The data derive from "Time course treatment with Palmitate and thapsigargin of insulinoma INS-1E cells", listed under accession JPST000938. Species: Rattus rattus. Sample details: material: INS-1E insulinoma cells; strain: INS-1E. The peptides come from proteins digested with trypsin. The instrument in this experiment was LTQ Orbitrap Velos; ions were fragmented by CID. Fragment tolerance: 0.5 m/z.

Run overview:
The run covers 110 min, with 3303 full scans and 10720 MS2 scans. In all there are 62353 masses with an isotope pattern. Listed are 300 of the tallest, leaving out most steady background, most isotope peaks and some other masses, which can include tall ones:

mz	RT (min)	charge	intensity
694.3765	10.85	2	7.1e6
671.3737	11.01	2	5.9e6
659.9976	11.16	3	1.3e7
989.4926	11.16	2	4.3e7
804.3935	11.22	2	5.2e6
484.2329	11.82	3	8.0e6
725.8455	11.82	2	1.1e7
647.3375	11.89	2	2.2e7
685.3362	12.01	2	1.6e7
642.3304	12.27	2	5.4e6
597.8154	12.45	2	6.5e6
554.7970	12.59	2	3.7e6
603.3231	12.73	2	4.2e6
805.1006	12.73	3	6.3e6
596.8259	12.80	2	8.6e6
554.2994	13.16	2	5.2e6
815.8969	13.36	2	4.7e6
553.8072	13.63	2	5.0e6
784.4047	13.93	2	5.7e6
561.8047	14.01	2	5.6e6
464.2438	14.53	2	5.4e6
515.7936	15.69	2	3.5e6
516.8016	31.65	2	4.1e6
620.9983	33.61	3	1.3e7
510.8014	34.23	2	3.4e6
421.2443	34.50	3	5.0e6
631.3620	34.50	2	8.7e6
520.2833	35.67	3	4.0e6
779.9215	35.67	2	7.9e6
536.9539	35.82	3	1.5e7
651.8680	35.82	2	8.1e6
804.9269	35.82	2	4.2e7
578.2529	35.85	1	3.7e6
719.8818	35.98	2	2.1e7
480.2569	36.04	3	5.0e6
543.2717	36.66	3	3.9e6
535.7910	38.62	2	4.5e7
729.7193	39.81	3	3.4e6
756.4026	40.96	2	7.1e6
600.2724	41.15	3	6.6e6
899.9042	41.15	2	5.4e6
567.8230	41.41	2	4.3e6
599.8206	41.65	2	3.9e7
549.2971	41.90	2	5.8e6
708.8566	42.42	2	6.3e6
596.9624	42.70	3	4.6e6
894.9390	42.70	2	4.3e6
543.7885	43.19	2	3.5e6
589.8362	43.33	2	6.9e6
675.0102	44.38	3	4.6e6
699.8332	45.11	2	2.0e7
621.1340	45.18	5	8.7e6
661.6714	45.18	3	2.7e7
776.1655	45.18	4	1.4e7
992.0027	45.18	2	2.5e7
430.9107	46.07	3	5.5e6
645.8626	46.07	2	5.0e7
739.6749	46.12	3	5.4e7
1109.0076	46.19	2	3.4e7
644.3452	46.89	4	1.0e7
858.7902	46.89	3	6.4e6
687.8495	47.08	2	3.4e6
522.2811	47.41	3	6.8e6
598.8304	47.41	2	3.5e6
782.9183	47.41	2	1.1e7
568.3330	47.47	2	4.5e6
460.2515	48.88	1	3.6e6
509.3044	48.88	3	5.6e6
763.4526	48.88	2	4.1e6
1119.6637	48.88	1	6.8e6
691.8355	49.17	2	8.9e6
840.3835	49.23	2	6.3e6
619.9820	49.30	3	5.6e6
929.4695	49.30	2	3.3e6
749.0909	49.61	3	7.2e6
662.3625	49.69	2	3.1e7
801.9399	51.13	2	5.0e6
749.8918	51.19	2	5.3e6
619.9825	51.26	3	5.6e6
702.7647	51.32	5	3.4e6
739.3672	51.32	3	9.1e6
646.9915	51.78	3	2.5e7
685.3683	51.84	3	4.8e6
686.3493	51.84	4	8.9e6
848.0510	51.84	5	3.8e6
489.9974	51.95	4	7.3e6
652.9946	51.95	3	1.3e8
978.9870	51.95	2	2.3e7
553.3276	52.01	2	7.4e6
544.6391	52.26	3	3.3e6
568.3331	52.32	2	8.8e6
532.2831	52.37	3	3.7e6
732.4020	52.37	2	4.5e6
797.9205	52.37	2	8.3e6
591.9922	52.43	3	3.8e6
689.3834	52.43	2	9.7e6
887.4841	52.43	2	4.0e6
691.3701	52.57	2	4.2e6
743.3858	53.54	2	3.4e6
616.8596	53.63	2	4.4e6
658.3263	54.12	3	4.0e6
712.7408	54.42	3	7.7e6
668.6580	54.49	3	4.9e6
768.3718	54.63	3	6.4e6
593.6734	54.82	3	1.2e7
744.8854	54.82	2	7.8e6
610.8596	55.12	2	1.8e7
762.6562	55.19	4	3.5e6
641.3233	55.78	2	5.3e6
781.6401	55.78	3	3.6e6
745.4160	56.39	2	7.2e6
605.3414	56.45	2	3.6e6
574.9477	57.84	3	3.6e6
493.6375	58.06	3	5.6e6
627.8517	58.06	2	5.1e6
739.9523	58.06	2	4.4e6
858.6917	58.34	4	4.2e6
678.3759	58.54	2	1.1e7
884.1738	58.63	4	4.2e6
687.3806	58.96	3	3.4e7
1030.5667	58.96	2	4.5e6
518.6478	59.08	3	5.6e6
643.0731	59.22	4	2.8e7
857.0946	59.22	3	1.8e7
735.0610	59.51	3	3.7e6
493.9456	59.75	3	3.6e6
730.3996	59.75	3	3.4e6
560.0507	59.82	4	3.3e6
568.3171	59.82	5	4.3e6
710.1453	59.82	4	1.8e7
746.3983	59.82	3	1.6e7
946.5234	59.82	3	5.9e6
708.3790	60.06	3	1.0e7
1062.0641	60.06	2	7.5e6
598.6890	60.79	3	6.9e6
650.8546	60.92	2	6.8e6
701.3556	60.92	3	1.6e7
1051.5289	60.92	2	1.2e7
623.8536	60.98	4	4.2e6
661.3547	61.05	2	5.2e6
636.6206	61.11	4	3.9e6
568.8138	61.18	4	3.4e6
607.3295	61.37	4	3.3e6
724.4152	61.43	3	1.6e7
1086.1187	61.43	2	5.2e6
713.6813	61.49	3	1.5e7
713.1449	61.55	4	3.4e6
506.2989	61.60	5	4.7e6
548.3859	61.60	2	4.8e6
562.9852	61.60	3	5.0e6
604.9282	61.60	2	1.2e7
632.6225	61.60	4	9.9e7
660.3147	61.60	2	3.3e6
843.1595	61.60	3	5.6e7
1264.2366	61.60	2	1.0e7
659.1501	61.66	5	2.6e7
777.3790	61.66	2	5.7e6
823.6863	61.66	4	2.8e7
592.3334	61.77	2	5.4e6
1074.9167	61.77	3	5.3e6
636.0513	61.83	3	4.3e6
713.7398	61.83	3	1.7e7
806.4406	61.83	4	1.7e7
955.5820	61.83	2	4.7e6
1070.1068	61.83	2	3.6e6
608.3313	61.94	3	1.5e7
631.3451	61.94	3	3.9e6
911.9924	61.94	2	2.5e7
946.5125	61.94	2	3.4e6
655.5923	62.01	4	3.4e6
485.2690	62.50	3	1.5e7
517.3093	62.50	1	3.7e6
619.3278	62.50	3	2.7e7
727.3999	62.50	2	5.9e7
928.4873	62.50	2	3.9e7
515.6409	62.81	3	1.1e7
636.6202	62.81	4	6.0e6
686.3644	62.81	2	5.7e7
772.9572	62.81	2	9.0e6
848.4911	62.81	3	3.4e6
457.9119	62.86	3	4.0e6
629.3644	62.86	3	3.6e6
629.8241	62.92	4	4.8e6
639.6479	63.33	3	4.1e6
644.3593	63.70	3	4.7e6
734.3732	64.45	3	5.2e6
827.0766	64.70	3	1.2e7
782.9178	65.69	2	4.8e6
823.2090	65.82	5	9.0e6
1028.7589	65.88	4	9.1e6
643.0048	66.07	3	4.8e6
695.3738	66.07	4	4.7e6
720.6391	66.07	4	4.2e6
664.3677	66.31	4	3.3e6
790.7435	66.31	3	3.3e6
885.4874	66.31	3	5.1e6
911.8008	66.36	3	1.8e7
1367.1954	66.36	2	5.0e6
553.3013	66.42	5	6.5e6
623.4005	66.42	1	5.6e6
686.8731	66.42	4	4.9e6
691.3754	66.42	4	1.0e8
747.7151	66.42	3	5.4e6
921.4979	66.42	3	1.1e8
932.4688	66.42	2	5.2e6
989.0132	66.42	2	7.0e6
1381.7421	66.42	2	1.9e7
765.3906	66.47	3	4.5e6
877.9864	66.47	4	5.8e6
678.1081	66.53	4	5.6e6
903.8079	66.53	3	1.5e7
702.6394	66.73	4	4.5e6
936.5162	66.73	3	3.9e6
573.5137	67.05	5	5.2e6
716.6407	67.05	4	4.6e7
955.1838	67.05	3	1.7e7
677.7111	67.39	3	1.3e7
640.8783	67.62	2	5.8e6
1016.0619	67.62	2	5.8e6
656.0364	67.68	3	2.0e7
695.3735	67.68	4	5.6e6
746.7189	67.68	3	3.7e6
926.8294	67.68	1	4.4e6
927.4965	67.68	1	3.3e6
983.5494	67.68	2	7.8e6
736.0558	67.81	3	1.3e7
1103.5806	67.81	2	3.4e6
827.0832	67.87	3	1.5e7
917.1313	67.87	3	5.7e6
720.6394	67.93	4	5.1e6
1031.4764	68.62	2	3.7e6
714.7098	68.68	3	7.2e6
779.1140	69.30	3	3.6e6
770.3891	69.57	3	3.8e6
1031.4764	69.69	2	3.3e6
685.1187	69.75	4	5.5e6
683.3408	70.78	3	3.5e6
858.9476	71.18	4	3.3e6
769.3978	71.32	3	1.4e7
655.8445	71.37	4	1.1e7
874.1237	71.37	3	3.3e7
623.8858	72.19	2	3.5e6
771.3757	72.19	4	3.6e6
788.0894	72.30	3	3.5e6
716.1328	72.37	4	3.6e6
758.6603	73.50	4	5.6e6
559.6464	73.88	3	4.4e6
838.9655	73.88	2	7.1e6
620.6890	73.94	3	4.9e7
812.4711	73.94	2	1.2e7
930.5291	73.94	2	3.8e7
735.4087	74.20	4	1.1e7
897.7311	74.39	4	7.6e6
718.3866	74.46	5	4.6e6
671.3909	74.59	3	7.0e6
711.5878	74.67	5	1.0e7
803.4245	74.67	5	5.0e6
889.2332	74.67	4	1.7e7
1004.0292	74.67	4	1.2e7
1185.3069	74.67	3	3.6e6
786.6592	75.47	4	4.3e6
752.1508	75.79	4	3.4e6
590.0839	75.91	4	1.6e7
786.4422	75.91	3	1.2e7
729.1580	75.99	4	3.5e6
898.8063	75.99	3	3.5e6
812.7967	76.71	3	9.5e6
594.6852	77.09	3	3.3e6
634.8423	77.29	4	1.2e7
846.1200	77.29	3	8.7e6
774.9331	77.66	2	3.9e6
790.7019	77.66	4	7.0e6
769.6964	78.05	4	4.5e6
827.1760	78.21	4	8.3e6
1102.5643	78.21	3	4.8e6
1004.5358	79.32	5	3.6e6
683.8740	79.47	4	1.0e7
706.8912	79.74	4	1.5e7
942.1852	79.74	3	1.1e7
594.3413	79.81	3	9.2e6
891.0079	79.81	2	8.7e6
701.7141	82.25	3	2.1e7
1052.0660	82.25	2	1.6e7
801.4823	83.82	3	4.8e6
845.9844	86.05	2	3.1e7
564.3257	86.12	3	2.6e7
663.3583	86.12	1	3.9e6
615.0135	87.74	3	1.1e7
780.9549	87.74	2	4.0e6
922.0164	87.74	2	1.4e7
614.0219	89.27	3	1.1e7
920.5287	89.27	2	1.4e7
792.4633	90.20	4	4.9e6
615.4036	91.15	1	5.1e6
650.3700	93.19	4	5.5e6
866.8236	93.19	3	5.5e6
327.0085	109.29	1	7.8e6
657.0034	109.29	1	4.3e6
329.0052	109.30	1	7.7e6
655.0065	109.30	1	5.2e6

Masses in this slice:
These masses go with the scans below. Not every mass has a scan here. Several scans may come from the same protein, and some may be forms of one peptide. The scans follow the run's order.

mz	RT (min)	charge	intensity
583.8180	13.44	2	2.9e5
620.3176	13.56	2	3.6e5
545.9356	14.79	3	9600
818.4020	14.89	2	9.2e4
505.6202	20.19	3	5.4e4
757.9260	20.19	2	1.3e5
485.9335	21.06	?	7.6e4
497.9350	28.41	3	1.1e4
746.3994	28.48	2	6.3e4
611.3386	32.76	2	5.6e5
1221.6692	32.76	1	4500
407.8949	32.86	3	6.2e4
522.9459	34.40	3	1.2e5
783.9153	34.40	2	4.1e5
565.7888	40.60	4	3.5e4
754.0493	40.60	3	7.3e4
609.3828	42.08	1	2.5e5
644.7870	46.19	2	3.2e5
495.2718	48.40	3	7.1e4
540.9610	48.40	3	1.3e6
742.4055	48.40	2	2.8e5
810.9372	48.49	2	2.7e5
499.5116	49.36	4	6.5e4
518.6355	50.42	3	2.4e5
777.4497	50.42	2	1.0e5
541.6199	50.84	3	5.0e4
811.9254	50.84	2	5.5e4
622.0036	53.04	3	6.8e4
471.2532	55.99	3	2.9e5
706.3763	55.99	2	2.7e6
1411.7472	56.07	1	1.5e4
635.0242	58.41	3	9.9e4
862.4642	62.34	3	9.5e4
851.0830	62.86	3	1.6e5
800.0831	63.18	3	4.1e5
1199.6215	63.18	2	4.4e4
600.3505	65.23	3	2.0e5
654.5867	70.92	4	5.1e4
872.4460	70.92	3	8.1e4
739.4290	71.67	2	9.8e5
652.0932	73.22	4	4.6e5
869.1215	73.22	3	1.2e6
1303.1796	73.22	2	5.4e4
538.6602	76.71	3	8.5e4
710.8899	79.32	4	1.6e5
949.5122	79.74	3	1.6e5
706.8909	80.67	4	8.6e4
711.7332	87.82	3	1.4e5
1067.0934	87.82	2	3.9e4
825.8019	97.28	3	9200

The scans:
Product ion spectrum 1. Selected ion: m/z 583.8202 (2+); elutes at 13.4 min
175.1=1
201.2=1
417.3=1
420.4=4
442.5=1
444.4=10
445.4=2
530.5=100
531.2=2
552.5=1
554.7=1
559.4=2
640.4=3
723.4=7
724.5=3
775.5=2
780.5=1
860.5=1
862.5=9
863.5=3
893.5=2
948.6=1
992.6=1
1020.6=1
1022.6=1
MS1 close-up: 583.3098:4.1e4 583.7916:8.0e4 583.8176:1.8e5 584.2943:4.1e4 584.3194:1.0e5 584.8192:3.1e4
Candidate: (+304.21)-SSEDGIVR
Certainty: 0.90
Protein: E3 ubiquitin-protein ligase Praja-2 (Pja2, Q63364, Rattus norvegicus)
Labelled peaks: y1 175.1 | y4 444.4 | b4 723.4 | b5 780.5 | b6 893.5 | b7 992.6 | y4 13C 445.4 | b4 13C 724.5

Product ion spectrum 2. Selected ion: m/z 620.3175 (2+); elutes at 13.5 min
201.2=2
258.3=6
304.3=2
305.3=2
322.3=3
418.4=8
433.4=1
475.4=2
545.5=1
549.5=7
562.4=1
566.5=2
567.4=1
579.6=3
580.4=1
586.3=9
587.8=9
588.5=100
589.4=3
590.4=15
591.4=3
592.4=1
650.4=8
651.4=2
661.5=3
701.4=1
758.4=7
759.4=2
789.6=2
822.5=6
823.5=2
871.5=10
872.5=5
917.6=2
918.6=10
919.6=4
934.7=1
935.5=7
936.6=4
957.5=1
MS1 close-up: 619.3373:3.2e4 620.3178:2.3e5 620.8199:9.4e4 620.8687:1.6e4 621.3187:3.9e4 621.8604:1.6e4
Candidate: (+304.21)-LGDAQEM(+15.99)R
Certainty: 0.99
Protein: Vesicle amine transport 1-like (Vat1l, M0R3N4, Rattus norvegicus)
Labelled peaks: y2 322.3 | y5 650.4 | y7 822.5 | b1 418.4 | b2 475.4 | b3 590.4 | b4 661.5 | b6 918.6 | y2-H2O 304.3 | b3 13C 591.4 | y5 13C 651.4 | y7 13C 823.5 | b6 13C 919.6

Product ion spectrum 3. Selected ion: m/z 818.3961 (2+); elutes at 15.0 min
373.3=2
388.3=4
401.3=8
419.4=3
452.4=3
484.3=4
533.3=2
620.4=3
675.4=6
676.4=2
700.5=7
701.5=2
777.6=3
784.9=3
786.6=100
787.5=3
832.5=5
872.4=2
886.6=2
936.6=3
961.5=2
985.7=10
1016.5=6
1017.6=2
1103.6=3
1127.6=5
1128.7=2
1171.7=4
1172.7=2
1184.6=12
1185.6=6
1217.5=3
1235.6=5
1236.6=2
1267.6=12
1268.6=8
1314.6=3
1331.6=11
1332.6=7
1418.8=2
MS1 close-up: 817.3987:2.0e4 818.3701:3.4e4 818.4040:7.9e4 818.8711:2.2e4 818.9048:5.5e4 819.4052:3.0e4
Candidate: (+304.21)-M(+15.99)GPSGGEGIEPER
Certainty: 0.99
Protein: LIM and SH3 domain protein 1 (Lasp1, Q99MZ8, Rattus norvegicus)
Labelled peaks: y3 401.3 | y6 700.5 | y11 1127.6 | y12 1184.6 | b1 452.4 | b7 936.6 | b10 1235.6 | b4-H2O 675.4 | b10-H2O 1217.5 | b11-H2O 1314.6 | y6 13C 701.5 | y11 13C 1128.7 | y12 13C 1185.6 | b10 13C 1236.6

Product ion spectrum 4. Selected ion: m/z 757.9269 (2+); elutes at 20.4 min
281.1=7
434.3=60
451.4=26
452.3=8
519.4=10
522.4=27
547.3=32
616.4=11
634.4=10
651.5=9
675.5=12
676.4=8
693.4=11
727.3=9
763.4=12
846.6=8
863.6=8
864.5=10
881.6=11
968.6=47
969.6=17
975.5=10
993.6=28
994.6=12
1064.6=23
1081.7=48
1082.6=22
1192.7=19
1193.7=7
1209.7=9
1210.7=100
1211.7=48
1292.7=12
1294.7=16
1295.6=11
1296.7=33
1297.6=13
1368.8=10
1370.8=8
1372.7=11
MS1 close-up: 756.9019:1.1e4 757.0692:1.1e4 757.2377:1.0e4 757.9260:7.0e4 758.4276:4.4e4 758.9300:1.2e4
Candidate: (+304.21)-EISETEAK(+304.21)
Certainty: 0.99
Protein: Transcription factor binding to IGHM enhancer 3 (Tfe3, D3ZAW6, Rattus norvegicus)
Labelled peaks: y1 451.4 | y2 522.4 | y3 651.5 | y5 881.6 | y6 968.6 | y7 1081.7 | b1 434.3 | b2 547.3 | b3 634.4 | b4 763.4 | b5 864.5 | b6 993.6 | b7 1064.6 | y5-H2O 863.6 | b3-H2O 616.4 | b5-H2O 846.6 | b6-H2O 975.5 | a2 519.4 | y1 13C 452.3 | y6 13C 969.6 | b6 13C 994.6 | y7 13C 1082.6

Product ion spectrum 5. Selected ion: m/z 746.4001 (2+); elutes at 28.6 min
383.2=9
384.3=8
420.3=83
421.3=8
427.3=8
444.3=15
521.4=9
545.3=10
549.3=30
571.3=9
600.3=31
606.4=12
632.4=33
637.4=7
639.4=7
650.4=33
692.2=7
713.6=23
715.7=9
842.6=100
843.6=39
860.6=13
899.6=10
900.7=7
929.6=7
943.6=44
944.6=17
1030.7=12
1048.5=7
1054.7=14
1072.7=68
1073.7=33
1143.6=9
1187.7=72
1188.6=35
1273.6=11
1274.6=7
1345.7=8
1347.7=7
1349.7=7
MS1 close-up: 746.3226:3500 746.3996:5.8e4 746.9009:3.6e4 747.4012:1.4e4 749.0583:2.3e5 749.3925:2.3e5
Candidate: (+304.21)-DETPLSTPTAR
Certainty: 0.99
Protein: Dachshund family transcription factor 1 (Dach1, F1M0Y6, Rattus norvegicus)
Labelled peaks: y4 444.3 | y5 545.3 | y6 632.4 | y8 842.6 | y9 943.6 | y10 1072.7 | b1 420.3 | b2 549.3 | b3 650.4 | b5 860.6 | b7 1048.5 | y4-NH3 427.3 | y10-H2O 1054.7 | b6-H2O 929.6 | b7-H2O 1030.7 | a2 521.4 | b1 13C 421.3 | y8 13C 843.6 | y9 13C 944.6 | y10 13C 1073.7

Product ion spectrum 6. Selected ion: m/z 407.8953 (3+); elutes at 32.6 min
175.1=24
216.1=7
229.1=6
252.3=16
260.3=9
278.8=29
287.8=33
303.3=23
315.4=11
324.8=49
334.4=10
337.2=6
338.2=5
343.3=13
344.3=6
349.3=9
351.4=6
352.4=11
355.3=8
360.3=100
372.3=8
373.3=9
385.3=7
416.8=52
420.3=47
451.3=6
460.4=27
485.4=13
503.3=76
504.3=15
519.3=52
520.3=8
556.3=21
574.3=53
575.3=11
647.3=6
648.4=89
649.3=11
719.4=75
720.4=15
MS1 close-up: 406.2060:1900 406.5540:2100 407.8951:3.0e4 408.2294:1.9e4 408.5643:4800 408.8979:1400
Candidate: (+304.21)-DVEALSQR
Certainty: 0.99
Protein: Myosin-10 (Myh10, Q9JLT0, Rattus norvegicus)
Labelled peaks: y1 175.1 | y2 303.3 | y4 503.3 | y4^2 252.3 | y5 574.3 | y5^2 287.8 | y6^2 352.4 | b1 420.3 | b2 519.3 | b2^2 260.3 | b3 648.4 | b3^2 324.8 | b4 719.4 | b4^2 360.3 | b5^2 416.8 | b6^2 460.4 | y3-H2O 372.3 | y3-NH3 373.3 | y5-H2O^2 278.8 | y6-H2O^2 343.3 | b4-H2O^2 351.4 | b6-H2O^2 451.3 | y4 13C 504.3 | b2 13C 520.3 | y5 13C 575.3 | b3 13C 649.3 | b4 13C 720.4

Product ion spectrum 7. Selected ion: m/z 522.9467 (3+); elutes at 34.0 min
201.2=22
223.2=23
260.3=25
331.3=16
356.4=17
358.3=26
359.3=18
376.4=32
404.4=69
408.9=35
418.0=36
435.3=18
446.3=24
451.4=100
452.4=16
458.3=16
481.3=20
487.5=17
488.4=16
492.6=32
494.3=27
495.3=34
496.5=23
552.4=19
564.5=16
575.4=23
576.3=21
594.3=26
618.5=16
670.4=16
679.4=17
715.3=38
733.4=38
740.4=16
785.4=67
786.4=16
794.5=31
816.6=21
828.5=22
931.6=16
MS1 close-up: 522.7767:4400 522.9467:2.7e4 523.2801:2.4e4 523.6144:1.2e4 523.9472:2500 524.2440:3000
Candidate: (+304.21)-VLTDTGTESSPR
Certainty: 0.99
Protein: Exosome complex component RRP46 (Exosc5, B2RZ47, Rattus norvegicus)
Labelled peaks: y3 359.3 | y4 446.3 | y5 575.4 | y7 733.4 | y8^2 418.0 | b1 404.4 | b3 618.5 | b5-H2O 816.6 | b8-H2O^2 552.4 | a1 376.4

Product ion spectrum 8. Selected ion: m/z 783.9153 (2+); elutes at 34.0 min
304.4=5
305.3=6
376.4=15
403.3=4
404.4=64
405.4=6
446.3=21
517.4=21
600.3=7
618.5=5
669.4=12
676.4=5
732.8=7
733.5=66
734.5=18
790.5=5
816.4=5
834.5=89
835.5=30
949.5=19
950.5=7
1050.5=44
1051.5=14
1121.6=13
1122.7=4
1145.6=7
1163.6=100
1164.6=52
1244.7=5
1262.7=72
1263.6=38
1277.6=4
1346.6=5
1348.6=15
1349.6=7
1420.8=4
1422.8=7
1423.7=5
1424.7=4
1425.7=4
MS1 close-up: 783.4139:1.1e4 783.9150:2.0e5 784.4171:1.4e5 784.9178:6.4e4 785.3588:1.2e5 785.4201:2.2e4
The same neutral mass as scan 7, in a different charge state and at about the same time. Shared peaks include scan 7's b1, b3 and y4.
Candidate: (+304.21)-VLTDTGTESSPR
Certainty: 0.99
Protein: Exosome complex component RRP46 (Exosc5, B2RZ47, Rattus norvegicus)
Labelled peaks: y4 446.3 | y6 676.4 | y9 949.5 | y10 1050.5 | y11 1163.6 | b1 404.4 | b2 517.4 | b3 618.5 | b8 1121.6 | y8-H2O 816.4 | y11-H2O 1145.6 | b3-H2O 600.3 | b10-H2O 1277.6 | a1 376.4 | b4 or y7 733.5 | y8 or b5 834.5 | b1 13C 405.4 | y9 13C 950.5 | y10 13C 1051.5 | b8 13C 1122.7 | y11 13C 1164.6

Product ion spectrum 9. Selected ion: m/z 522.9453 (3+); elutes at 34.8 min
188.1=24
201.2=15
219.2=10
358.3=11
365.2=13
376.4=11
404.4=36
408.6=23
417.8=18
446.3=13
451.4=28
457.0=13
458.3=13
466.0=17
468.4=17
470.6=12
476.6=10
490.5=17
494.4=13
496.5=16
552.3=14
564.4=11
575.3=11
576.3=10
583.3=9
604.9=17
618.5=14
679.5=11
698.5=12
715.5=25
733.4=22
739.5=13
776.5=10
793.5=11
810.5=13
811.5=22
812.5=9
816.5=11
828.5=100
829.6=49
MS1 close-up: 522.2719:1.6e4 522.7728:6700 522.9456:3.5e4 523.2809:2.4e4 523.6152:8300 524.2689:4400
Same neutral mass as scan 8, in a different charge state. The peaks in common include that scan's b1, b3 and y4.
Candidate: (+304.21)-VLTDTGTESSPR
Certainty: 0.90
Protein: Exosome complex component RRP46 (Exosc5, B2RZ47, Rattus norvegicus)
Labelled peaks: y4 446.3 | y5 575.3 | y7 733.4 | y8^2 417.8 | b1 404.4 | b3 618.5 | b9^2 604.9 | b5-H2O 816.5 | b8-H2O^2 552.3 | a1 376.4 | y7-H2O or b4-H2O 715.5

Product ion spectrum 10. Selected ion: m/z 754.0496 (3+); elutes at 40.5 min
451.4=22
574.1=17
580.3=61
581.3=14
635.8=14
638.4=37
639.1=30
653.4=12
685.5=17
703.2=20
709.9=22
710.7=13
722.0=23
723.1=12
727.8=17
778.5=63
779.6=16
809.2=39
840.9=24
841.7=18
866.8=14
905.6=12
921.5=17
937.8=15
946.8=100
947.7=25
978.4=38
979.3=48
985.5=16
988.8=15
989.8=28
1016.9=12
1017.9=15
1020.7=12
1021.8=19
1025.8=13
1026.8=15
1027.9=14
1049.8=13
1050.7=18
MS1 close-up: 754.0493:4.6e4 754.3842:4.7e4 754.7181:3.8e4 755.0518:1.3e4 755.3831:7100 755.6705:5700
Candidate: (+304.21)-C(+57.02)DM(+15.99)EEERVIPTEK(+304.21)
Certainty: 0.99
Protein: Ras-related protein Rab-3B (Rab3b, Q63941, Rattus norvegicus)
Labelled peaks: y1 451.4 | y4 778.5 | y7^2 574.1 | y8^2 638.4 | y9^2 703.2 | b2 580.3 | b5 985.5 | b7^2 635.8 | b8^2 685.5 | b12^2 905.6 | b11^2 or y11^2 840.9 | b2 13C 581.3 | y4 13C 779.6

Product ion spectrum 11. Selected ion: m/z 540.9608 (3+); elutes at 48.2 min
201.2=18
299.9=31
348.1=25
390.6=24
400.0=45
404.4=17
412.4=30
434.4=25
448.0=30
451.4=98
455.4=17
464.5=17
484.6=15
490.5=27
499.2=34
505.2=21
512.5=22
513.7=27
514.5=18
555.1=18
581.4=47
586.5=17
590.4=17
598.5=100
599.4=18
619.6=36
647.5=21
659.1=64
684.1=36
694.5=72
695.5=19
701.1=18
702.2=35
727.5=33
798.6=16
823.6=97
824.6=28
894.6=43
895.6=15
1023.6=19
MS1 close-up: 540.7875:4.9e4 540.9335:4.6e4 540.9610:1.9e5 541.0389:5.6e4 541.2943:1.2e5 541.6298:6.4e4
Candidate: (+304.21)-EFIEAEM(+15.99)K(+304.21)
Certainty: 0.99
Protein: proton-translocating NAD(P)(+) transhydrogenase (Nnt, A0A8I6A0P0, Rattus norvegicus)
Labelled peaks: y1 451.4 | y2 598.5 | y2^2 299.9 | y3 727.5 | y4 798.6 | y4^2 400.0 | y5^2 464.5 | b2 581.4 | b3 694.5 | b3^2 348.1 | b4 823.6 | b4^2 412.4 | b5 894.6 | b5^2 448.0 | b6 1023.6 | b6^2 512.5 | y5-H2O^2 455.4 | b1 or y1-NH3 434.4 | y2 13C 599.4 | b3 13C 695.5 | b4 13C 824.6 | b5 13C 895.6

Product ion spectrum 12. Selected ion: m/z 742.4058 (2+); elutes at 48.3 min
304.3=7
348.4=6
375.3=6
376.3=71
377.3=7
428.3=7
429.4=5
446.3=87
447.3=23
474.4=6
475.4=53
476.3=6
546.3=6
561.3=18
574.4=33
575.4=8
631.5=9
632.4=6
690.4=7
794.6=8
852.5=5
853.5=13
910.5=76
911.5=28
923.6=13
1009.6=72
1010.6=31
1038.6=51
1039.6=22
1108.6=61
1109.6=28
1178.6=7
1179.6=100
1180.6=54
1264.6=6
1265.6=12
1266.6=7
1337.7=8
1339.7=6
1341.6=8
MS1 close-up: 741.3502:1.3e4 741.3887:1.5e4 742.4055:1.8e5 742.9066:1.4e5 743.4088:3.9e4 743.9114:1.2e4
Candidate: (+304.21)-AVVGYEDGTIR
Certainty: 0.99
Protein: Angio-associated, migratory cell protein (Aamp, G3V7V2, Rattus norvegicus)
Labelled peaks: y4 446.3 | y5 561.3 | y6 690.4 | y7 853.5 | y8 910.5 | y9 1009.6 | y10 1108.6 | b1 376.3 | b2 475.4 | b3 574.4 | b4 631.5 | b5 794.6 | b6 923.6 | b7 1038.6 | y4-H2O 428.3 | b9-H2O 1178.6 | a1 348.4 | b1 13C 377.3 | b2 13C 476.3 | b3 13C 575.4 | y8 13C 911.5 | y9 13C 1010.6 | b7 13C 1039.6 | y10 13C 1109.6

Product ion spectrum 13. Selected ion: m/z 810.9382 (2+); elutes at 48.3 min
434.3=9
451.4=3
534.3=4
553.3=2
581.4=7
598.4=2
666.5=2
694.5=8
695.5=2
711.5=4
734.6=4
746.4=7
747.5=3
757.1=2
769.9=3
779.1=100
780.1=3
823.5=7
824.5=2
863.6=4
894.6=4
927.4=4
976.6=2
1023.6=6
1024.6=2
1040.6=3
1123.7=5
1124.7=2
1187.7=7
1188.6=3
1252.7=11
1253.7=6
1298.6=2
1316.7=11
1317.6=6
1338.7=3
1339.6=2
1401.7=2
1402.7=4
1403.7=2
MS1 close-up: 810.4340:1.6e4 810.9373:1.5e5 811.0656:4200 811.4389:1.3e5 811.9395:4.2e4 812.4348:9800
The same neutral mass as scan 11, at another charge and at about the same time. Shared peaks include that scan's b3, b4, b5, y1 and y2.
Candidate: (+304.21)-EFIEAEM(+15.99)K(+304.21)
Certainty: 0.99
Protein: proton-translocating NAD(P)(+) transhydrogenase (Nnt, A0A8I6A0P0, Rattus norvegicus)
Labelled peaks: y1 451.4 | y2 598.4 | y5 927.4 | y6 1040.6 | y7 1187.7 | b1 434.3 | b3 694.5 | b4 823.5 | b5 894.6 | a2 553.3 | a3 666.5 | b3 13C 695.5 | b4 13C 824.5 | y7 13C 1188.6

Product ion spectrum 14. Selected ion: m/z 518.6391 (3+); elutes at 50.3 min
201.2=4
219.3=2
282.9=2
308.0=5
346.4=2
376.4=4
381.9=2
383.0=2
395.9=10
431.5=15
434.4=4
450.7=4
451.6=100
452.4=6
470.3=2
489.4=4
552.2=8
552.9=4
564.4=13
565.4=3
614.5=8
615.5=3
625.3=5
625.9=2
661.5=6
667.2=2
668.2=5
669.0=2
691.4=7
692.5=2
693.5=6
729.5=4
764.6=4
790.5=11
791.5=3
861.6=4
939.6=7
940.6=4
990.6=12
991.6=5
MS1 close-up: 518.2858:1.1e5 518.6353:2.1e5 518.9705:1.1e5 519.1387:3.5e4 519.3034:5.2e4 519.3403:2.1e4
Candidate: (+304.21)-EQEVAELK(+304.21)
Certainty: 0.99
Protein: Myosin-10 (Myh10, Q9JLT0, Rattus norvegicus)
Labelled peaks: y1 451.6 | y2 564.4 | y2^2 282.9 | y3 693.5 | y4 764.6 | y4^2 383.0 | b3 691.4 | b4 790.5 | b4^2 395.9 | b5 861.6 | b5^2 431.5 | b6 990.6 | y1 13C 452.4 | y2 13C 565.4 | b3 13C 692.5 | b4 13C 791.5 | b6 13C 991.6

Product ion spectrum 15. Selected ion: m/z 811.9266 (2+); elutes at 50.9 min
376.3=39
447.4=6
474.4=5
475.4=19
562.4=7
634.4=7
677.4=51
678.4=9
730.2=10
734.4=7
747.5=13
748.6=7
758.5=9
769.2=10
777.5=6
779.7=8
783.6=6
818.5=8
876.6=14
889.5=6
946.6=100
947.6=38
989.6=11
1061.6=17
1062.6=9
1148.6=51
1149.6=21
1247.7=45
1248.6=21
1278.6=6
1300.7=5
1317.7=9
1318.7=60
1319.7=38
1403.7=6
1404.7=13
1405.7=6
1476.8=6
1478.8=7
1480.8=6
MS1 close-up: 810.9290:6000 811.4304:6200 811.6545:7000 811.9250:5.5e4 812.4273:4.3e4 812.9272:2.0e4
Candidate: (+304.21)-AVSDGAALC(+57.02)EVAR
Certainty: 0.99
Protein: Zinc finger protein 106 (Zfp106, A0A0G2K2F8, Rattus norvegicus)
Labelled peaks: y4 474.4 | y5 634.4 | y6 747.5 | y7 818.5 | y8 889.5 | y9 946.6 | y10 1061.6 | y11 1148.6 | y12 1247.7 | b1 376.3 | b2 475.4 | b3 562.4 | b4 677.4 | b5 734.4 | b7 876.6 | b8 989.6 | b10 1278.6 | a2 447.4 | a6 777.5 | b4 13C 678.4 | y6 13C 748.6 | y9 13C 947.6 | y10 13C 1062.6 | y12 13C 1248.6

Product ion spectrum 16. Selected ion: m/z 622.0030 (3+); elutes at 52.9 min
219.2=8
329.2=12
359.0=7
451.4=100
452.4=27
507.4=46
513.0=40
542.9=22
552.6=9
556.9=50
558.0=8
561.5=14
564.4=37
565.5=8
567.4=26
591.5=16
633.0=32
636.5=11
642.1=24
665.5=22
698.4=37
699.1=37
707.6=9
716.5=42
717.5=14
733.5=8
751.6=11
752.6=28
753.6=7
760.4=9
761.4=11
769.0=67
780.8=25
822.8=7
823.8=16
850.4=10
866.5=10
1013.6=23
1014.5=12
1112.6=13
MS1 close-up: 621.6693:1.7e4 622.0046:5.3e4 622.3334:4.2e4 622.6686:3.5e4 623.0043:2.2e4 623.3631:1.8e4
Candidate: (+304.21)-M(+15.99)ALDDM(+15.99)VSTLK(+304.21)
Certainty: 0.99
Protein: T-complex protein 1 subunit gamma (Cct3, Q6P502, Rattus norvegicus)
Labelled peaks: y1 451.4 | y2 564.4 | y3 665.5 | y4 752.6 | b3 636.5 | b4 751.6 | b5 866.5 | b6 1013.6 | b6^2 507.4 | b7 1112.6 | b7^2 556.9 | b10^2 707.6 | b4-H2O 733.5 | b8-H2O^2 591.5 | b9-H2O^2 642.1 | b10-H2O^2 698.4 | y2 13C 565.5 | y4 13C 753.6 | b6 13C 1014.5

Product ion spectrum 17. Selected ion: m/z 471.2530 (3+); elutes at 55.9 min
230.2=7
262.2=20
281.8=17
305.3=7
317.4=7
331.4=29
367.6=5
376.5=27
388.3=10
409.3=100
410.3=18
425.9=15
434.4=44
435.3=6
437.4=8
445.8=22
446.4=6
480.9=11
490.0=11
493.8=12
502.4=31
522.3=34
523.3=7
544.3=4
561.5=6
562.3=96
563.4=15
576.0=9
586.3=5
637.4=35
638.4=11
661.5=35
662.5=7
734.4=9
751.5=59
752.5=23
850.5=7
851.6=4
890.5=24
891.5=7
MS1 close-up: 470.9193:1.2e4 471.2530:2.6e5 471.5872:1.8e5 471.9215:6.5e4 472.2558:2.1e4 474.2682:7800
Candidate: (+304.21)-EQVNDLFSR
Certainty: 0.99
Protein: General transcription factor II-I (Gtf2i, Q5U2Y1, Rattus norvegicus)
Labelled peaks: y2 262.2 | y3 409.3 | y4 522.3 | y5 637.4 | y6 751.5 | y6^2 376.5 | y7 850.5 | y7^2 425.9 | y8^2 490.0 | b1 434.4 | b2 562.3 | b2^2 281.8 | b3 661.5 | b3^2 331.4 | b4^2 388.3 | b5 890.5 | b5^2 445.8 | b6^2 502.4 | b7^2 576.0 | y6-NH3 734.4 | y8-H2O^2 480.9 | b2-H2O 544.3 | y3 13C 410.3 | b1 13C 435.3 | y4 13C 523.3 | b2 13C 563.4 | y5 13C 638.4 | b3 13C 662.5 | y6 13C 752.5 | y7 13C 851.6 | b5 13C 891.5

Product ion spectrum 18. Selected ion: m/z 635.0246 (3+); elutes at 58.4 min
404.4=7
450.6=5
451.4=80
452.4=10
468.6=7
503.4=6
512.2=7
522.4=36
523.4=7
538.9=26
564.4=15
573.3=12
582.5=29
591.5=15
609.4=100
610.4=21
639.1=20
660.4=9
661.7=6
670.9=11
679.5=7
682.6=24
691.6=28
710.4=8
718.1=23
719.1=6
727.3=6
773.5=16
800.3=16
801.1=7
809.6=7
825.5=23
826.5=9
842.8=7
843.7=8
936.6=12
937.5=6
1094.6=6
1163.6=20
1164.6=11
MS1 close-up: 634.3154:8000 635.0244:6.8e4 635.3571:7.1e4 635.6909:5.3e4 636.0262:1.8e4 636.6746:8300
Candidate: not identified

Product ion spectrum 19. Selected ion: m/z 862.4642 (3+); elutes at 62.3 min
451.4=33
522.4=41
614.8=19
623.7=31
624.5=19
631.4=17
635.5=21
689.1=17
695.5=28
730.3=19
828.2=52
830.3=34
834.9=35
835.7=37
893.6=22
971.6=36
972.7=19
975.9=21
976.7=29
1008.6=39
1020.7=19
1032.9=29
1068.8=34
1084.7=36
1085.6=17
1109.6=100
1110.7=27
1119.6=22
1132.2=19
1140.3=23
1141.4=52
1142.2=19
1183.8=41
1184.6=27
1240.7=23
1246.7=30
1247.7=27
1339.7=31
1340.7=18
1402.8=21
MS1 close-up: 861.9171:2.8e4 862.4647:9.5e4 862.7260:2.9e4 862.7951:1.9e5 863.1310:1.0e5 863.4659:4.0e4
Candidate: (+304.21)-AM(+15.99)GDYLIVGVHTDEEIAK(+304.21)
Certainty: 0.99
Protein: Ethanolamine-phosphate cytidylyltransferase (Pcyt2, O88637, Rattus norvegicus)
Labelled peaks: y1 451.4 | y2 522.4 | y3 635.5 | y5 893.6 | y6 1008.6 | y7 1109.6 | y8 1246.7 | y10 1402.8 | y14^3 631.4 | b4 695.5 | b6 971.6 | b7 1084.7 | b8 1183.8 | b9 1240.7 | b10 1339.7 | b15^2 975.9 | b16^2 1032.9 | b6 13C 972.7 | b7 13C 1085.6 | y7 13C 1110.7 | b8 13C 1184.6 | y8 13C 1247.7 | b10 13C 1340.7

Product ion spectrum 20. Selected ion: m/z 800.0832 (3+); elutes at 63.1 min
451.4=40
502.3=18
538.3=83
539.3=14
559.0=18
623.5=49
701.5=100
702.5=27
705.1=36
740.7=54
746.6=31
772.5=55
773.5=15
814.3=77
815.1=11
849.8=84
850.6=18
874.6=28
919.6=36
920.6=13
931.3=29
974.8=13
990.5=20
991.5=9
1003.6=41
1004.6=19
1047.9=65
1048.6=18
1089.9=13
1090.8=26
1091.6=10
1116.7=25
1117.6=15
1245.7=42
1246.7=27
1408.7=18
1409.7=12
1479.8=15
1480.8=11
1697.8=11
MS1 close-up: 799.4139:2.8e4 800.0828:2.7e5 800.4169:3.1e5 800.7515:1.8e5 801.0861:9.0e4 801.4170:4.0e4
Candidate: (+304.21)-AELQGAEIEYAM(+15.99)AYSK(+304.21)
Certainty: 0.99
Protein: Myeloid-derived growth factor (Mydgf, A0A8I5ZTQ0, Rattus norvegicus)
Labelled peaks: y1 451.4 | y2 538.3 | y3 701.5 | y4 772.5 | y5 919.6 | y6 990.5 | b4 746.6 | b6 874.6 | b7 1003.6 | b7^2 502.3 | b8 1116.7 | b8^2 559.0 | b9 1245.7 | b9^2 623.5 | b10 1408.7 | b10^2 705.1 | b11 1479.8 | b11^2 740.7 | b12^2 814.3 | b13 1697.8 | b13^2 849.8 | b14^2 931.3 | b15^2 974.8 | y2 13C 539.3 | y3 13C 702.5 | y4 13C 773.5 | y5 13C 920.6 | y6 13C 991.5 | b7 13C 1004.6 | b8 13C 1117.6 | b9 13C 1246.7 | b10 13C 1409.7 | b11 13C 1480.8

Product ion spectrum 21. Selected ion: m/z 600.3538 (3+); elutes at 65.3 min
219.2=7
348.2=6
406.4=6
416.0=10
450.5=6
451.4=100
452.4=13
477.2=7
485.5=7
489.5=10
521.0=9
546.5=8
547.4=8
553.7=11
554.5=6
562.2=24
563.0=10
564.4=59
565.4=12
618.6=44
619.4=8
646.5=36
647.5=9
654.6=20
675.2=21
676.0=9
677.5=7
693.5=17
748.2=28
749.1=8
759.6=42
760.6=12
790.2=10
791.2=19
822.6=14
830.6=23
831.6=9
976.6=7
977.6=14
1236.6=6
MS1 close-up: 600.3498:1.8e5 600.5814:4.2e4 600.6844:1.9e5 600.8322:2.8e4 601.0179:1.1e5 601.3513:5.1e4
Candidate: (+304.21)-ELVIAM(+15.99)EELK(+304.21)
Certainty: 0.99
Protein: Exocyst complex component (Exoc6b, A0ABK0M2U2, Rattus norvegicus)
Labelled peaks: y1 451.4 | y2 564.4 | y3 693.5 | y4 822.6 | y5^2 485.5 | y6^2 521.0 | b3 646.5 | b4 759.6 | b5 830.6 | b5^2 416.0 | b6 977.6 | b6^2 489.5 | b7^2 553.7 | b8^2 618.6 | b9^2 675.2 | y2-H2O 546.5 | a1 406.4 | y1 13C 452.4 | y2 13C 565.4 | b3 13C 647.5 | b4 13C 760.6 | b5 13C 831.6

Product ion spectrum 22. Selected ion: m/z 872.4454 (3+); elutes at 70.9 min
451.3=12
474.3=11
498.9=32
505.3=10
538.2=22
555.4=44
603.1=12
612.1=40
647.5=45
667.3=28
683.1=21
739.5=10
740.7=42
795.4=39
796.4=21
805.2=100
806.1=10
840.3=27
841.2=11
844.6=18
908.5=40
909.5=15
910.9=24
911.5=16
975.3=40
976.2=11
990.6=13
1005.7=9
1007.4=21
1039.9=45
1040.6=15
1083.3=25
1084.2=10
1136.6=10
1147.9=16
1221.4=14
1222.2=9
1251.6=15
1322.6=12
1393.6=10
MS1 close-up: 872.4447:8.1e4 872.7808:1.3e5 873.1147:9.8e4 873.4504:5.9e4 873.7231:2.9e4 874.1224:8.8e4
Candidate: (+304.21)-SLPHQEILAADEVLQESEM(+15.99)R
Certainty: 0.99
Protein: Zinc finger protein 148 (Znf148, Q62806, Rattus norvegicus)
Labelled peaks: y3 451.3 | y4 538.2 | y5 667.3 | y6 795.4 | y7 908.5 | y9 1136.6 | y10 1251.6 | y11 1322.6 | y12 1393.6 | b2 505.3 | b4 739.5 | b6^2 498.9 | b7^2 555.4 | b8^2 612.1 | b9^2 647.5 | b10^2 683.1 | b11^2 740.7 | b12^2 805.2 | b14^2 910.9 | b15^2 975.3 | b16^2 1039.9 | b17^2 1083.3 | b18^2 1147.9 | b19^2 1221.4 | y8 or y17^2 1007.4 | y6 13C 796.4 | y7 13C 909.5

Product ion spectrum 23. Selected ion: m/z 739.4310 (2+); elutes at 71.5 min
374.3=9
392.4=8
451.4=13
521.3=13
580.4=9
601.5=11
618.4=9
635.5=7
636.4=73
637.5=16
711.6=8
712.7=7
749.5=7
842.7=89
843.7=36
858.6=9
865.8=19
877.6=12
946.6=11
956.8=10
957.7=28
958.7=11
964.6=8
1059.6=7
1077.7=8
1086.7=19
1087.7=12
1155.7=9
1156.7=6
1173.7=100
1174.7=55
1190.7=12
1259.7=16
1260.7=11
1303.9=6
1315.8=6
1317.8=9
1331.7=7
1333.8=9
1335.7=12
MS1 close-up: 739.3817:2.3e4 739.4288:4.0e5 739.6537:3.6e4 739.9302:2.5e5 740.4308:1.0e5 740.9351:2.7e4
Candidate: (+304.21)-SEDLQSLLLR
Certainty: 0.99
Protein: Caspase-9 (Casp9, A0A9K3Y7W8, Rattus norvegicus)
Labelled peaks: y5 601.5 | y7 842.7 | y8 957.7 | y9 1086.7 | b1 392.4 | b2 521.3 | b3 636.4 | b4 749.5 | b5 877.6 | b6 964.6 | b7 1077.7 | b8 1190.7 | b9 1303.9 | y6-H2O 711.6 | b3-H2O 618.4 | b6-H2O 946.6 | b7-H2O 1059.6 | b8-NH3 1173.7 | b3 13C 637.5 | y7 13C 843.7 | y8 13C 958.7 | y9 13C 1087.7 | b8-NH3 13C 1174.7

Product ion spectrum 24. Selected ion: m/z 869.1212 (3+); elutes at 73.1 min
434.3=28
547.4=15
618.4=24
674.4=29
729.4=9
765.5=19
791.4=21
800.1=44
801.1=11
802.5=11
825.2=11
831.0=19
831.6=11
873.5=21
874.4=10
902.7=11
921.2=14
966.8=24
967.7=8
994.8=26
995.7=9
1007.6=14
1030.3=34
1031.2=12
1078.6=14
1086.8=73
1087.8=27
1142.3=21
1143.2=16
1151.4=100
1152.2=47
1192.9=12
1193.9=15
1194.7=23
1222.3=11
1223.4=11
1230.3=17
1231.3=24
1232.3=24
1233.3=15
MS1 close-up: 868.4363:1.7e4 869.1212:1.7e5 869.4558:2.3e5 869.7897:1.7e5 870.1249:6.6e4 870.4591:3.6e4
Candidate: (+304.21)-ELAFLEALRQQEAQPRGETD
Certainty: 0.90
Protein: Ethanolamine-phosphate cytidylyltransferase (Pcyt2, O88637, Rattus norvegicus)
Labelled peaks: y8 873.5 | y14^2 800.1 | y16^2 921.2 | y17^2 994.8 | y18^2 1030.3 | y19^2 1086.8 | b1 434.3 | b2 547.4 | b3 618.4 | b4 765.5 | b6 1007.6 | b7 1078.6 | b13^2 902.7 | b14^2 966.8 | y6 or b9^2 674.4 | b10-H2O^2 or b16^3 729.4 | y7 or b11^2 802.5 | y8 13C 874.4

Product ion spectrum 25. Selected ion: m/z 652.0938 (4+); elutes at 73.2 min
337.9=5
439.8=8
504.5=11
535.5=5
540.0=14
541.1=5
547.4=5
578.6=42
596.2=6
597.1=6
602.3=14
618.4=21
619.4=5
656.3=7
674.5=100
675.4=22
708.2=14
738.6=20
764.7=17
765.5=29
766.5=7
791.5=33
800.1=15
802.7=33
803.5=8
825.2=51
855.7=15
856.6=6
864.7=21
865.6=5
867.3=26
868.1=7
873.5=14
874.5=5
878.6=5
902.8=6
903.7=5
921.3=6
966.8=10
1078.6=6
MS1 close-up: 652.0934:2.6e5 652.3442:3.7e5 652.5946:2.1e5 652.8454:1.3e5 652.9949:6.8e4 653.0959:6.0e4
Same neutral mass as scan 24, at another charge and at about the same time. Shared peaks include that scan's b3, b4, b7, b13^2, b14^2, y8, y14^2 and y16^2.
Candidate: (+304.21)-ELAFLEALRQQEAQPRGETD
Certainty: 0.99
Protein: Ethanolamine-phosphate cytidylyltransferase (Pcyt2, O88637, Rattus norvegicus)
Labelled peaks: y6 674.5 | y6^2 337.9 | y8 873.5 | y12^2 708.2 | y13^2 764.7 | y14^2 800.1 | y15^2 864.7 | y16^2 921.3 | b2 547.4 | b3 618.4 | b4 765.5 | b5 878.6 | b7 1078.6 | b7^2 540.0 | b10^2 738.6 | b11^2 802.7 | b12^2 867.3 | b13^2 902.8 | b14^2 966.8 | b19^3 825.2 | y6-H2O 656.3 | y15-H2O^2 855.7 | b3 13C 619.4 | y6 13C 675.4 | b4 13C 766.5 | y8 13C 874.5

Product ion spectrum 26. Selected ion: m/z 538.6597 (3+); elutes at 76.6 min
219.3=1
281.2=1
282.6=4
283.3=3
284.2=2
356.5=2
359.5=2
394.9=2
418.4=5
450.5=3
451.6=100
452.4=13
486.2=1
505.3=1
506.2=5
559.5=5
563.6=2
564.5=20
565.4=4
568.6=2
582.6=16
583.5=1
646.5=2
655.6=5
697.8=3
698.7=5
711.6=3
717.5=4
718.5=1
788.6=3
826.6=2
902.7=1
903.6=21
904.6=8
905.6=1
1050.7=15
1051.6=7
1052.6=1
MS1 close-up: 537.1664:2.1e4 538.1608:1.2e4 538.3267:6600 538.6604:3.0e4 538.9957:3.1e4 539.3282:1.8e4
Candidate: (+304.21)-ILDAADFIK(+304.21)
Certainty: 0.99
Protein: a variant or close relative of General transcription factor II-I (Gtf2i, Q5U2Y1, Rattus norvegicus)
Labelled peaks: y1 451.6 | y2 564.5 | y3 711.6 | y4 826.6 | b1 418.4 | b3 646.5 | b4 717.5 | b5 788.6 | b5^2 394.9 | b6 903.6 | b7 1050.7 | b8^2 582.6 | y2 13C 565.4 | b4 13C 718.5 | b6 13C 904.6 | b7 13C 1051.6

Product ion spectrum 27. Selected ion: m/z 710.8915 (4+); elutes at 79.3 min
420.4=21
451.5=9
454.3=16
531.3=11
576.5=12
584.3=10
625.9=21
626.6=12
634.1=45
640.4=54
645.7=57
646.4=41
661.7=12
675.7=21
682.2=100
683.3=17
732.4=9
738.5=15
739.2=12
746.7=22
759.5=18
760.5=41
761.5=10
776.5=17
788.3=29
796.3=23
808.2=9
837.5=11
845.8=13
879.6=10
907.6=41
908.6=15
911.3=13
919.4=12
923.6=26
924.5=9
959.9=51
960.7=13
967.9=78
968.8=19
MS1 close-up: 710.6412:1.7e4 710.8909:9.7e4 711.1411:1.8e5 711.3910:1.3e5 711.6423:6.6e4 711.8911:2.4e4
Candidate: (+304.21)-DPENFP(+15.99)FVVLGNK(+304.21)IDLENR
Certainty: 0.65
Also possible: (+304.21)-DP(+15.99)ENFPFVVLGNK(+304.21)IDLENR [0.05]; something else [0.30]
Localization is not certain.
Protein: Ras-related protein Rab-7a (Rab7a, P09527, Rattus norvegicus), if the peptide is right
Labelled peaks for the leading candidate: y4 531.3 | y6 759.5 | y9^2 682.2 | y10^2 738.5 | y11^2 788.3 | y12^2 837.5 | y13^2 911.3 | y14^2 967.9 | y14^3 645.7 | y18^3 808.2 | b1 420.4 | b4 760.5 | b5 907.6 | b8^2 634.1 | a5 879.6 | y5 or b3 646.4 | b4 13C 761.5 | b5 13C 908.6

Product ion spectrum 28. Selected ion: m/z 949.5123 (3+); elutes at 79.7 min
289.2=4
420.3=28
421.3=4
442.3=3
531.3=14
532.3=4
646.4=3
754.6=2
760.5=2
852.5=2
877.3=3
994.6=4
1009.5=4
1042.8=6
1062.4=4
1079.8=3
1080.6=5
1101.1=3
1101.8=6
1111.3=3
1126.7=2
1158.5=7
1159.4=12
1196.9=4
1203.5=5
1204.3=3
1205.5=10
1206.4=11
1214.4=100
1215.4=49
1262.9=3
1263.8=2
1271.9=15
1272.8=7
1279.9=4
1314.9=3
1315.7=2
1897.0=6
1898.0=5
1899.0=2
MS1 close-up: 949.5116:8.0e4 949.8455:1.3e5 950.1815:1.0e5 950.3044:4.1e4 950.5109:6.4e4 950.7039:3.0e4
Candidate: (+304.21)-DPENFPFVVLGNK(+304.21)IDLENR and a sodium ion in place of a proton (+21.982 Da), position not fixed by the fragments
Certainty: 0.40
Also possible: something else [0.60]
Protein: Ras-related protein Rab-7a (Rab7a, P09527, Rattus norvegicus), if the peptide is right
Labelled peaks: y2 289.2 | y4 531.3 | y5 646.4 | y18^2 1214.4 | b1 420.3 | b14^2 1101.1 | b15^2 1158.5 | b17^2 1279.9 | b6-NH3 1009.5 | b16-H2O^2 1206.4 | y18-H2O^2 or y18-NH3^2 1205.5 | b1 13C 421.3 | y4 13C 532.3

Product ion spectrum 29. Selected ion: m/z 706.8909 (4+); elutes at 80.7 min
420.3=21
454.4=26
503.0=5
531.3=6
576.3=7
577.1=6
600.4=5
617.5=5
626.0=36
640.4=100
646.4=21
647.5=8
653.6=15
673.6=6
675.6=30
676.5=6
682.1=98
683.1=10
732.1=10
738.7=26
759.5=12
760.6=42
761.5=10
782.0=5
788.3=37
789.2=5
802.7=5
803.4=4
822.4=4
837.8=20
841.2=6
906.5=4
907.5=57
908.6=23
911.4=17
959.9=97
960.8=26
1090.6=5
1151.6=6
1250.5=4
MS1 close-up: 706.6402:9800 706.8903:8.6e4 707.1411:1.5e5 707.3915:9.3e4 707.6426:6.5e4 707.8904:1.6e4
Candidate: (+304.21)-DPENFPFVVLGNK(+304.21)IDLENR
Certainty: 0.99
Protein: Ras-related protein Rab-7a (Rab7a, P09527, Rattus norvegicus)
Labelled peaks: y4 531.3 | y6 759.5 | y8^2 653.6 | y9^2 682.1 | y10^2 738.7 | y11^2 788.3 | y12^2 837.8 | y13^2 911.4 | y14^2 959.9 | y14^3 640.4 | y18^3 802.7 | b1 420.3 | b5 907.5 | b5^2 454.4 | b7 1151.6 | b8^2 626.0 | b9^2 675.6 | b10^2 732.1 | y5 or b3 646.4 | b11^2 or b4 760.6 | b5 13C 908.6

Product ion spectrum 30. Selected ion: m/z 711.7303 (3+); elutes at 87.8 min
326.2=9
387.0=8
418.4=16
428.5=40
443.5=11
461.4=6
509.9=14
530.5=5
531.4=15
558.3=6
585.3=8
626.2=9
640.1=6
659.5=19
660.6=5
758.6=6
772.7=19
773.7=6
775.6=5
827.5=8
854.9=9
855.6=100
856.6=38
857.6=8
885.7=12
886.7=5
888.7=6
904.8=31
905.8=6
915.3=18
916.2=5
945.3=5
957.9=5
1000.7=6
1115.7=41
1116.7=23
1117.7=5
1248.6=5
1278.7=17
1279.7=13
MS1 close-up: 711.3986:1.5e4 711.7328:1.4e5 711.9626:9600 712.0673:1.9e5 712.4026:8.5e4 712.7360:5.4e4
Candidate: (+304.21)-IIQLLDDYPK(+304.21)C(+57.02)F
Certainty: 0.99
Protein: Large ribosomal subunit protein uL10 (Rplp0, P19945, Rattus norvegicus)
Labelled peaks: y2 326.2 | y3 758.6 | y4 855.6 | y4^2 428.5 | y5^2 509.9 | y7 1248.6 | b1 418.4 | b2 531.4 | b3 659.5 | b4 772.7 | b4^2 387.0 | b5 885.7 | b5^2 443.5 | b6 1000.7 | b7 1115.7 | b8 1278.7 | b8^2 640.1 | b10^2 904.8 | b3 13C 660.6 | b4 13C 773.7 | y4 13C 856.6 | b5 13C 886.7 | b7 13C 1116.7 | b8 13C 1279.7

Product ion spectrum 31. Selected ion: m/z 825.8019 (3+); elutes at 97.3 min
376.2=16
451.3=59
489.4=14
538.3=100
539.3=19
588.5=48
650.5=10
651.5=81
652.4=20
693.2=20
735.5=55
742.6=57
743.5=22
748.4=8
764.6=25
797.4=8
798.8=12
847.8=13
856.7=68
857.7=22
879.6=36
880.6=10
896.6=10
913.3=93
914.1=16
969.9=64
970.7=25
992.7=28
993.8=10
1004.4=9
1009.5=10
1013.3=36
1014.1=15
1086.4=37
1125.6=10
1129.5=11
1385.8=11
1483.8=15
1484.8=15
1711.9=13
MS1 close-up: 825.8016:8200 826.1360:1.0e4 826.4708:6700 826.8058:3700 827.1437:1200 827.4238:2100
Candidate: unidentified

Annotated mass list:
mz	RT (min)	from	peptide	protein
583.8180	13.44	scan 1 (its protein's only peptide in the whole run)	(+304.21)-SSEDGIVR	Pja2 (rests on one peptide)
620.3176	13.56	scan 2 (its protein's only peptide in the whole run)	(+304.21)-LGDAQEM(+15.99)R	Vat1l (rests on one peptide)
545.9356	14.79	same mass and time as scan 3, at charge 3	(+304.21)-M(+15.99)GPSGGEGIEPER	Lasp1
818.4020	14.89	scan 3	(+304.21)-M(+15.99)GPSGGEGIEPER	Lasp1
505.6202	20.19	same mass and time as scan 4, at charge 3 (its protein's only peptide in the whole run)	(+304.21)-EISETEAK(+304.21)	Tfe3 (rests on one peptide)
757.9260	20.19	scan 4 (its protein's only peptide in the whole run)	(+304.21)-EISETEAK(+304.21)	Tfe3 (rests on one peptide)
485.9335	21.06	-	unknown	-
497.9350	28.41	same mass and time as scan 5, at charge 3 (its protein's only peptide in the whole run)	(+304.21)-DETPLSTPTAR	Dach1 (rests on one peptide)
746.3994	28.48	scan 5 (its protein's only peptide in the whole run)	(+304.21)-DETPLSTPTAR	Dach1 (rests on one peptide)
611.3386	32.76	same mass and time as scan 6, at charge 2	(+304.21)-DVEALSQR	Myh10
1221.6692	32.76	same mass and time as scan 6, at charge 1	(+304.21)-DVEALSQR	Myh10
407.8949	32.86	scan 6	(+304.21)-DVEALSQR	Myh10
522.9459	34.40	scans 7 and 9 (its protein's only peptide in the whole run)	(+304.21)-VLTDTGTESSPR	Exosc5 (rests on one peptide)
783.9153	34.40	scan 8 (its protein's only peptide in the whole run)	(+304.21)-VLTDTGTESSPR	Exosc5 (rests on one peptide)
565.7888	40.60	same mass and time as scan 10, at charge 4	(+304.21)-C(+57.02)DM(+15.99)EEERVIPTEK(+304.21)	Rab3b
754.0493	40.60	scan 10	(+304.21)-C(+57.02)DM(+15.99)EEERVIPTEK(+304.21)	Rab3b
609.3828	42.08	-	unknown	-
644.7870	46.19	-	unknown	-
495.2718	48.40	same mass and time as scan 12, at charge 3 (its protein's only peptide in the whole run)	(+304.21)-AVVGYEDGTIR	Aamp (rests on one peptide)
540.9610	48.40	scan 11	(+304.21)-EFIEAEM(+15.99)K(+304.21)	Nnt
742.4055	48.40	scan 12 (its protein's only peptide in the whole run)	(+304.21)-AVVGYEDGTIR	Aamp (rests on one peptide)
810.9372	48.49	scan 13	(+304.21)-EFIEAEM(+15.99)K(+304.21)	Nnt
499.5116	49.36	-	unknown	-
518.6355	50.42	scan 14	(+304.21)-EQEVAELK(+304.21)	Myh10
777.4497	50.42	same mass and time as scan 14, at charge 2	(+304.21)-EQEVAELK(+304.21)	Myh10
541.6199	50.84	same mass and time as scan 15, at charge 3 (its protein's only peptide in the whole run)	(+304.21)-AVSDGAALC(+57.02)EVAR	Zfp106 (rests on one peptide)
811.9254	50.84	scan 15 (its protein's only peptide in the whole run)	(+304.21)-AVSDGAALC(+57.02)EVAR	Zfp106 (rests on one peptide)
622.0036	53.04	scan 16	(+304.21)-M(+15.99)ALDDM(+15.99)VSTLK(+304.21)	Cct3
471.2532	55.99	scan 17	(+304.21)-EQVNDLFSR	Gtf2i
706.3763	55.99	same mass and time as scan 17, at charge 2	(+304.21)-EQVNDLFSR	Gtf2i
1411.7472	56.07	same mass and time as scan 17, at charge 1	(+304.21)-EQVNDLFSR	Gtf2i
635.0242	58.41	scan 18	unknown	-
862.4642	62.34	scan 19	(+304.21)-AM(+15.99)GDYLIVGVHTDEEIAK(+304.21)	Pcyt2
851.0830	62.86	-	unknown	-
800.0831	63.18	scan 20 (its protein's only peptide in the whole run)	(+304.21)-AELQGAEIEYAM(+15.99)AYSK(+304.21)	Mydgf (rests on one peptide)
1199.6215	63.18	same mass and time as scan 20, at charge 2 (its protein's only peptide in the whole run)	(+304.21)-AELQGAEIEYAM(+15.99)AYSK(+304.21)	Mydgf (rests on one peptide)
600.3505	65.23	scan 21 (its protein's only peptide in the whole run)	(+304.21)-ELVIAM(+15.99)EELK(+304.21)	Exoc6b (rests on one peptide)
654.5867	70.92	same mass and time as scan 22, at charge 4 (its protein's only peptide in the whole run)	(+304.21)-SLPHQEILAADEVLQESEM(+15.99)R	Znf148 (rests on one peptide)
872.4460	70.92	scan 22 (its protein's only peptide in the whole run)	(+304.21)-SLPHQEILAADEVLQESEM(+15.99)R	Znf148 (rests on one peptide)
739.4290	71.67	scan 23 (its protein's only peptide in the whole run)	(+304.21)-SEDLQSLLLR	Casp9 (rests on one peptide)
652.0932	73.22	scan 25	(+304.21)-ELAFLEALRQQEAQPRGETD	Pcyt2
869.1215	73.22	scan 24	(+304.21)-ELAFLEALRQQEAQPRGETD	Pcyt2
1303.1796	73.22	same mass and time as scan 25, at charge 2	(+304.21)-ELAFLEALRQQEAQPRGETD	Pcyt2
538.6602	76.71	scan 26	(+304.21)-ILDAADFIK(+304.21)	a variant or close relative of Gtf2i
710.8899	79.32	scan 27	(+304.21)-DPENFP(+15.99)FVVLGNK(+304.21)IDLENR (uncertain)	Rab7a, if the peptide is right
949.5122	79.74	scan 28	(+304.21)-DPENFPFVVLGNK(+304.21)IDLENR plus a sodium ion in place of a proton (+21.982 Da), site not determined (only a guess)	Rab7a, if the peptide is right
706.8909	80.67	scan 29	(+304.21)-DPENFPFVVLGNK(+304.21)IDLENR	Rab7a
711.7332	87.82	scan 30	(+304.21)-IIQLLDDYPK(+304.21)C(+57.02)F	Rplp0
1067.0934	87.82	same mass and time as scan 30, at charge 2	(+304.21)-IIQLLDDYPK(+304.21)C(+57.02)F	Rplp0
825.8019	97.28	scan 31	unknown	-

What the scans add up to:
- Scans 6 and 14: 2 peptides of Myosin-10 (Myh10, Q9JLT0, Rattus norvegicus). These scans cover residues 1173-1180 and 1400-1407 of its 1976 residues.
- Scans 17 and 26: 2 peptides of General transcription factor II-I (Gtf2i, Q5U2Y1, Rattus norvegicus) or of its close relatives.
- Scans 19, 24 and 25: 2 peptides of Ethanolamine-phosphate cytidylyltransferase (Pcyt2, O88637, Rattus norvegicus). These scans cover residues 47-64 and 385-404 of its 404 residues.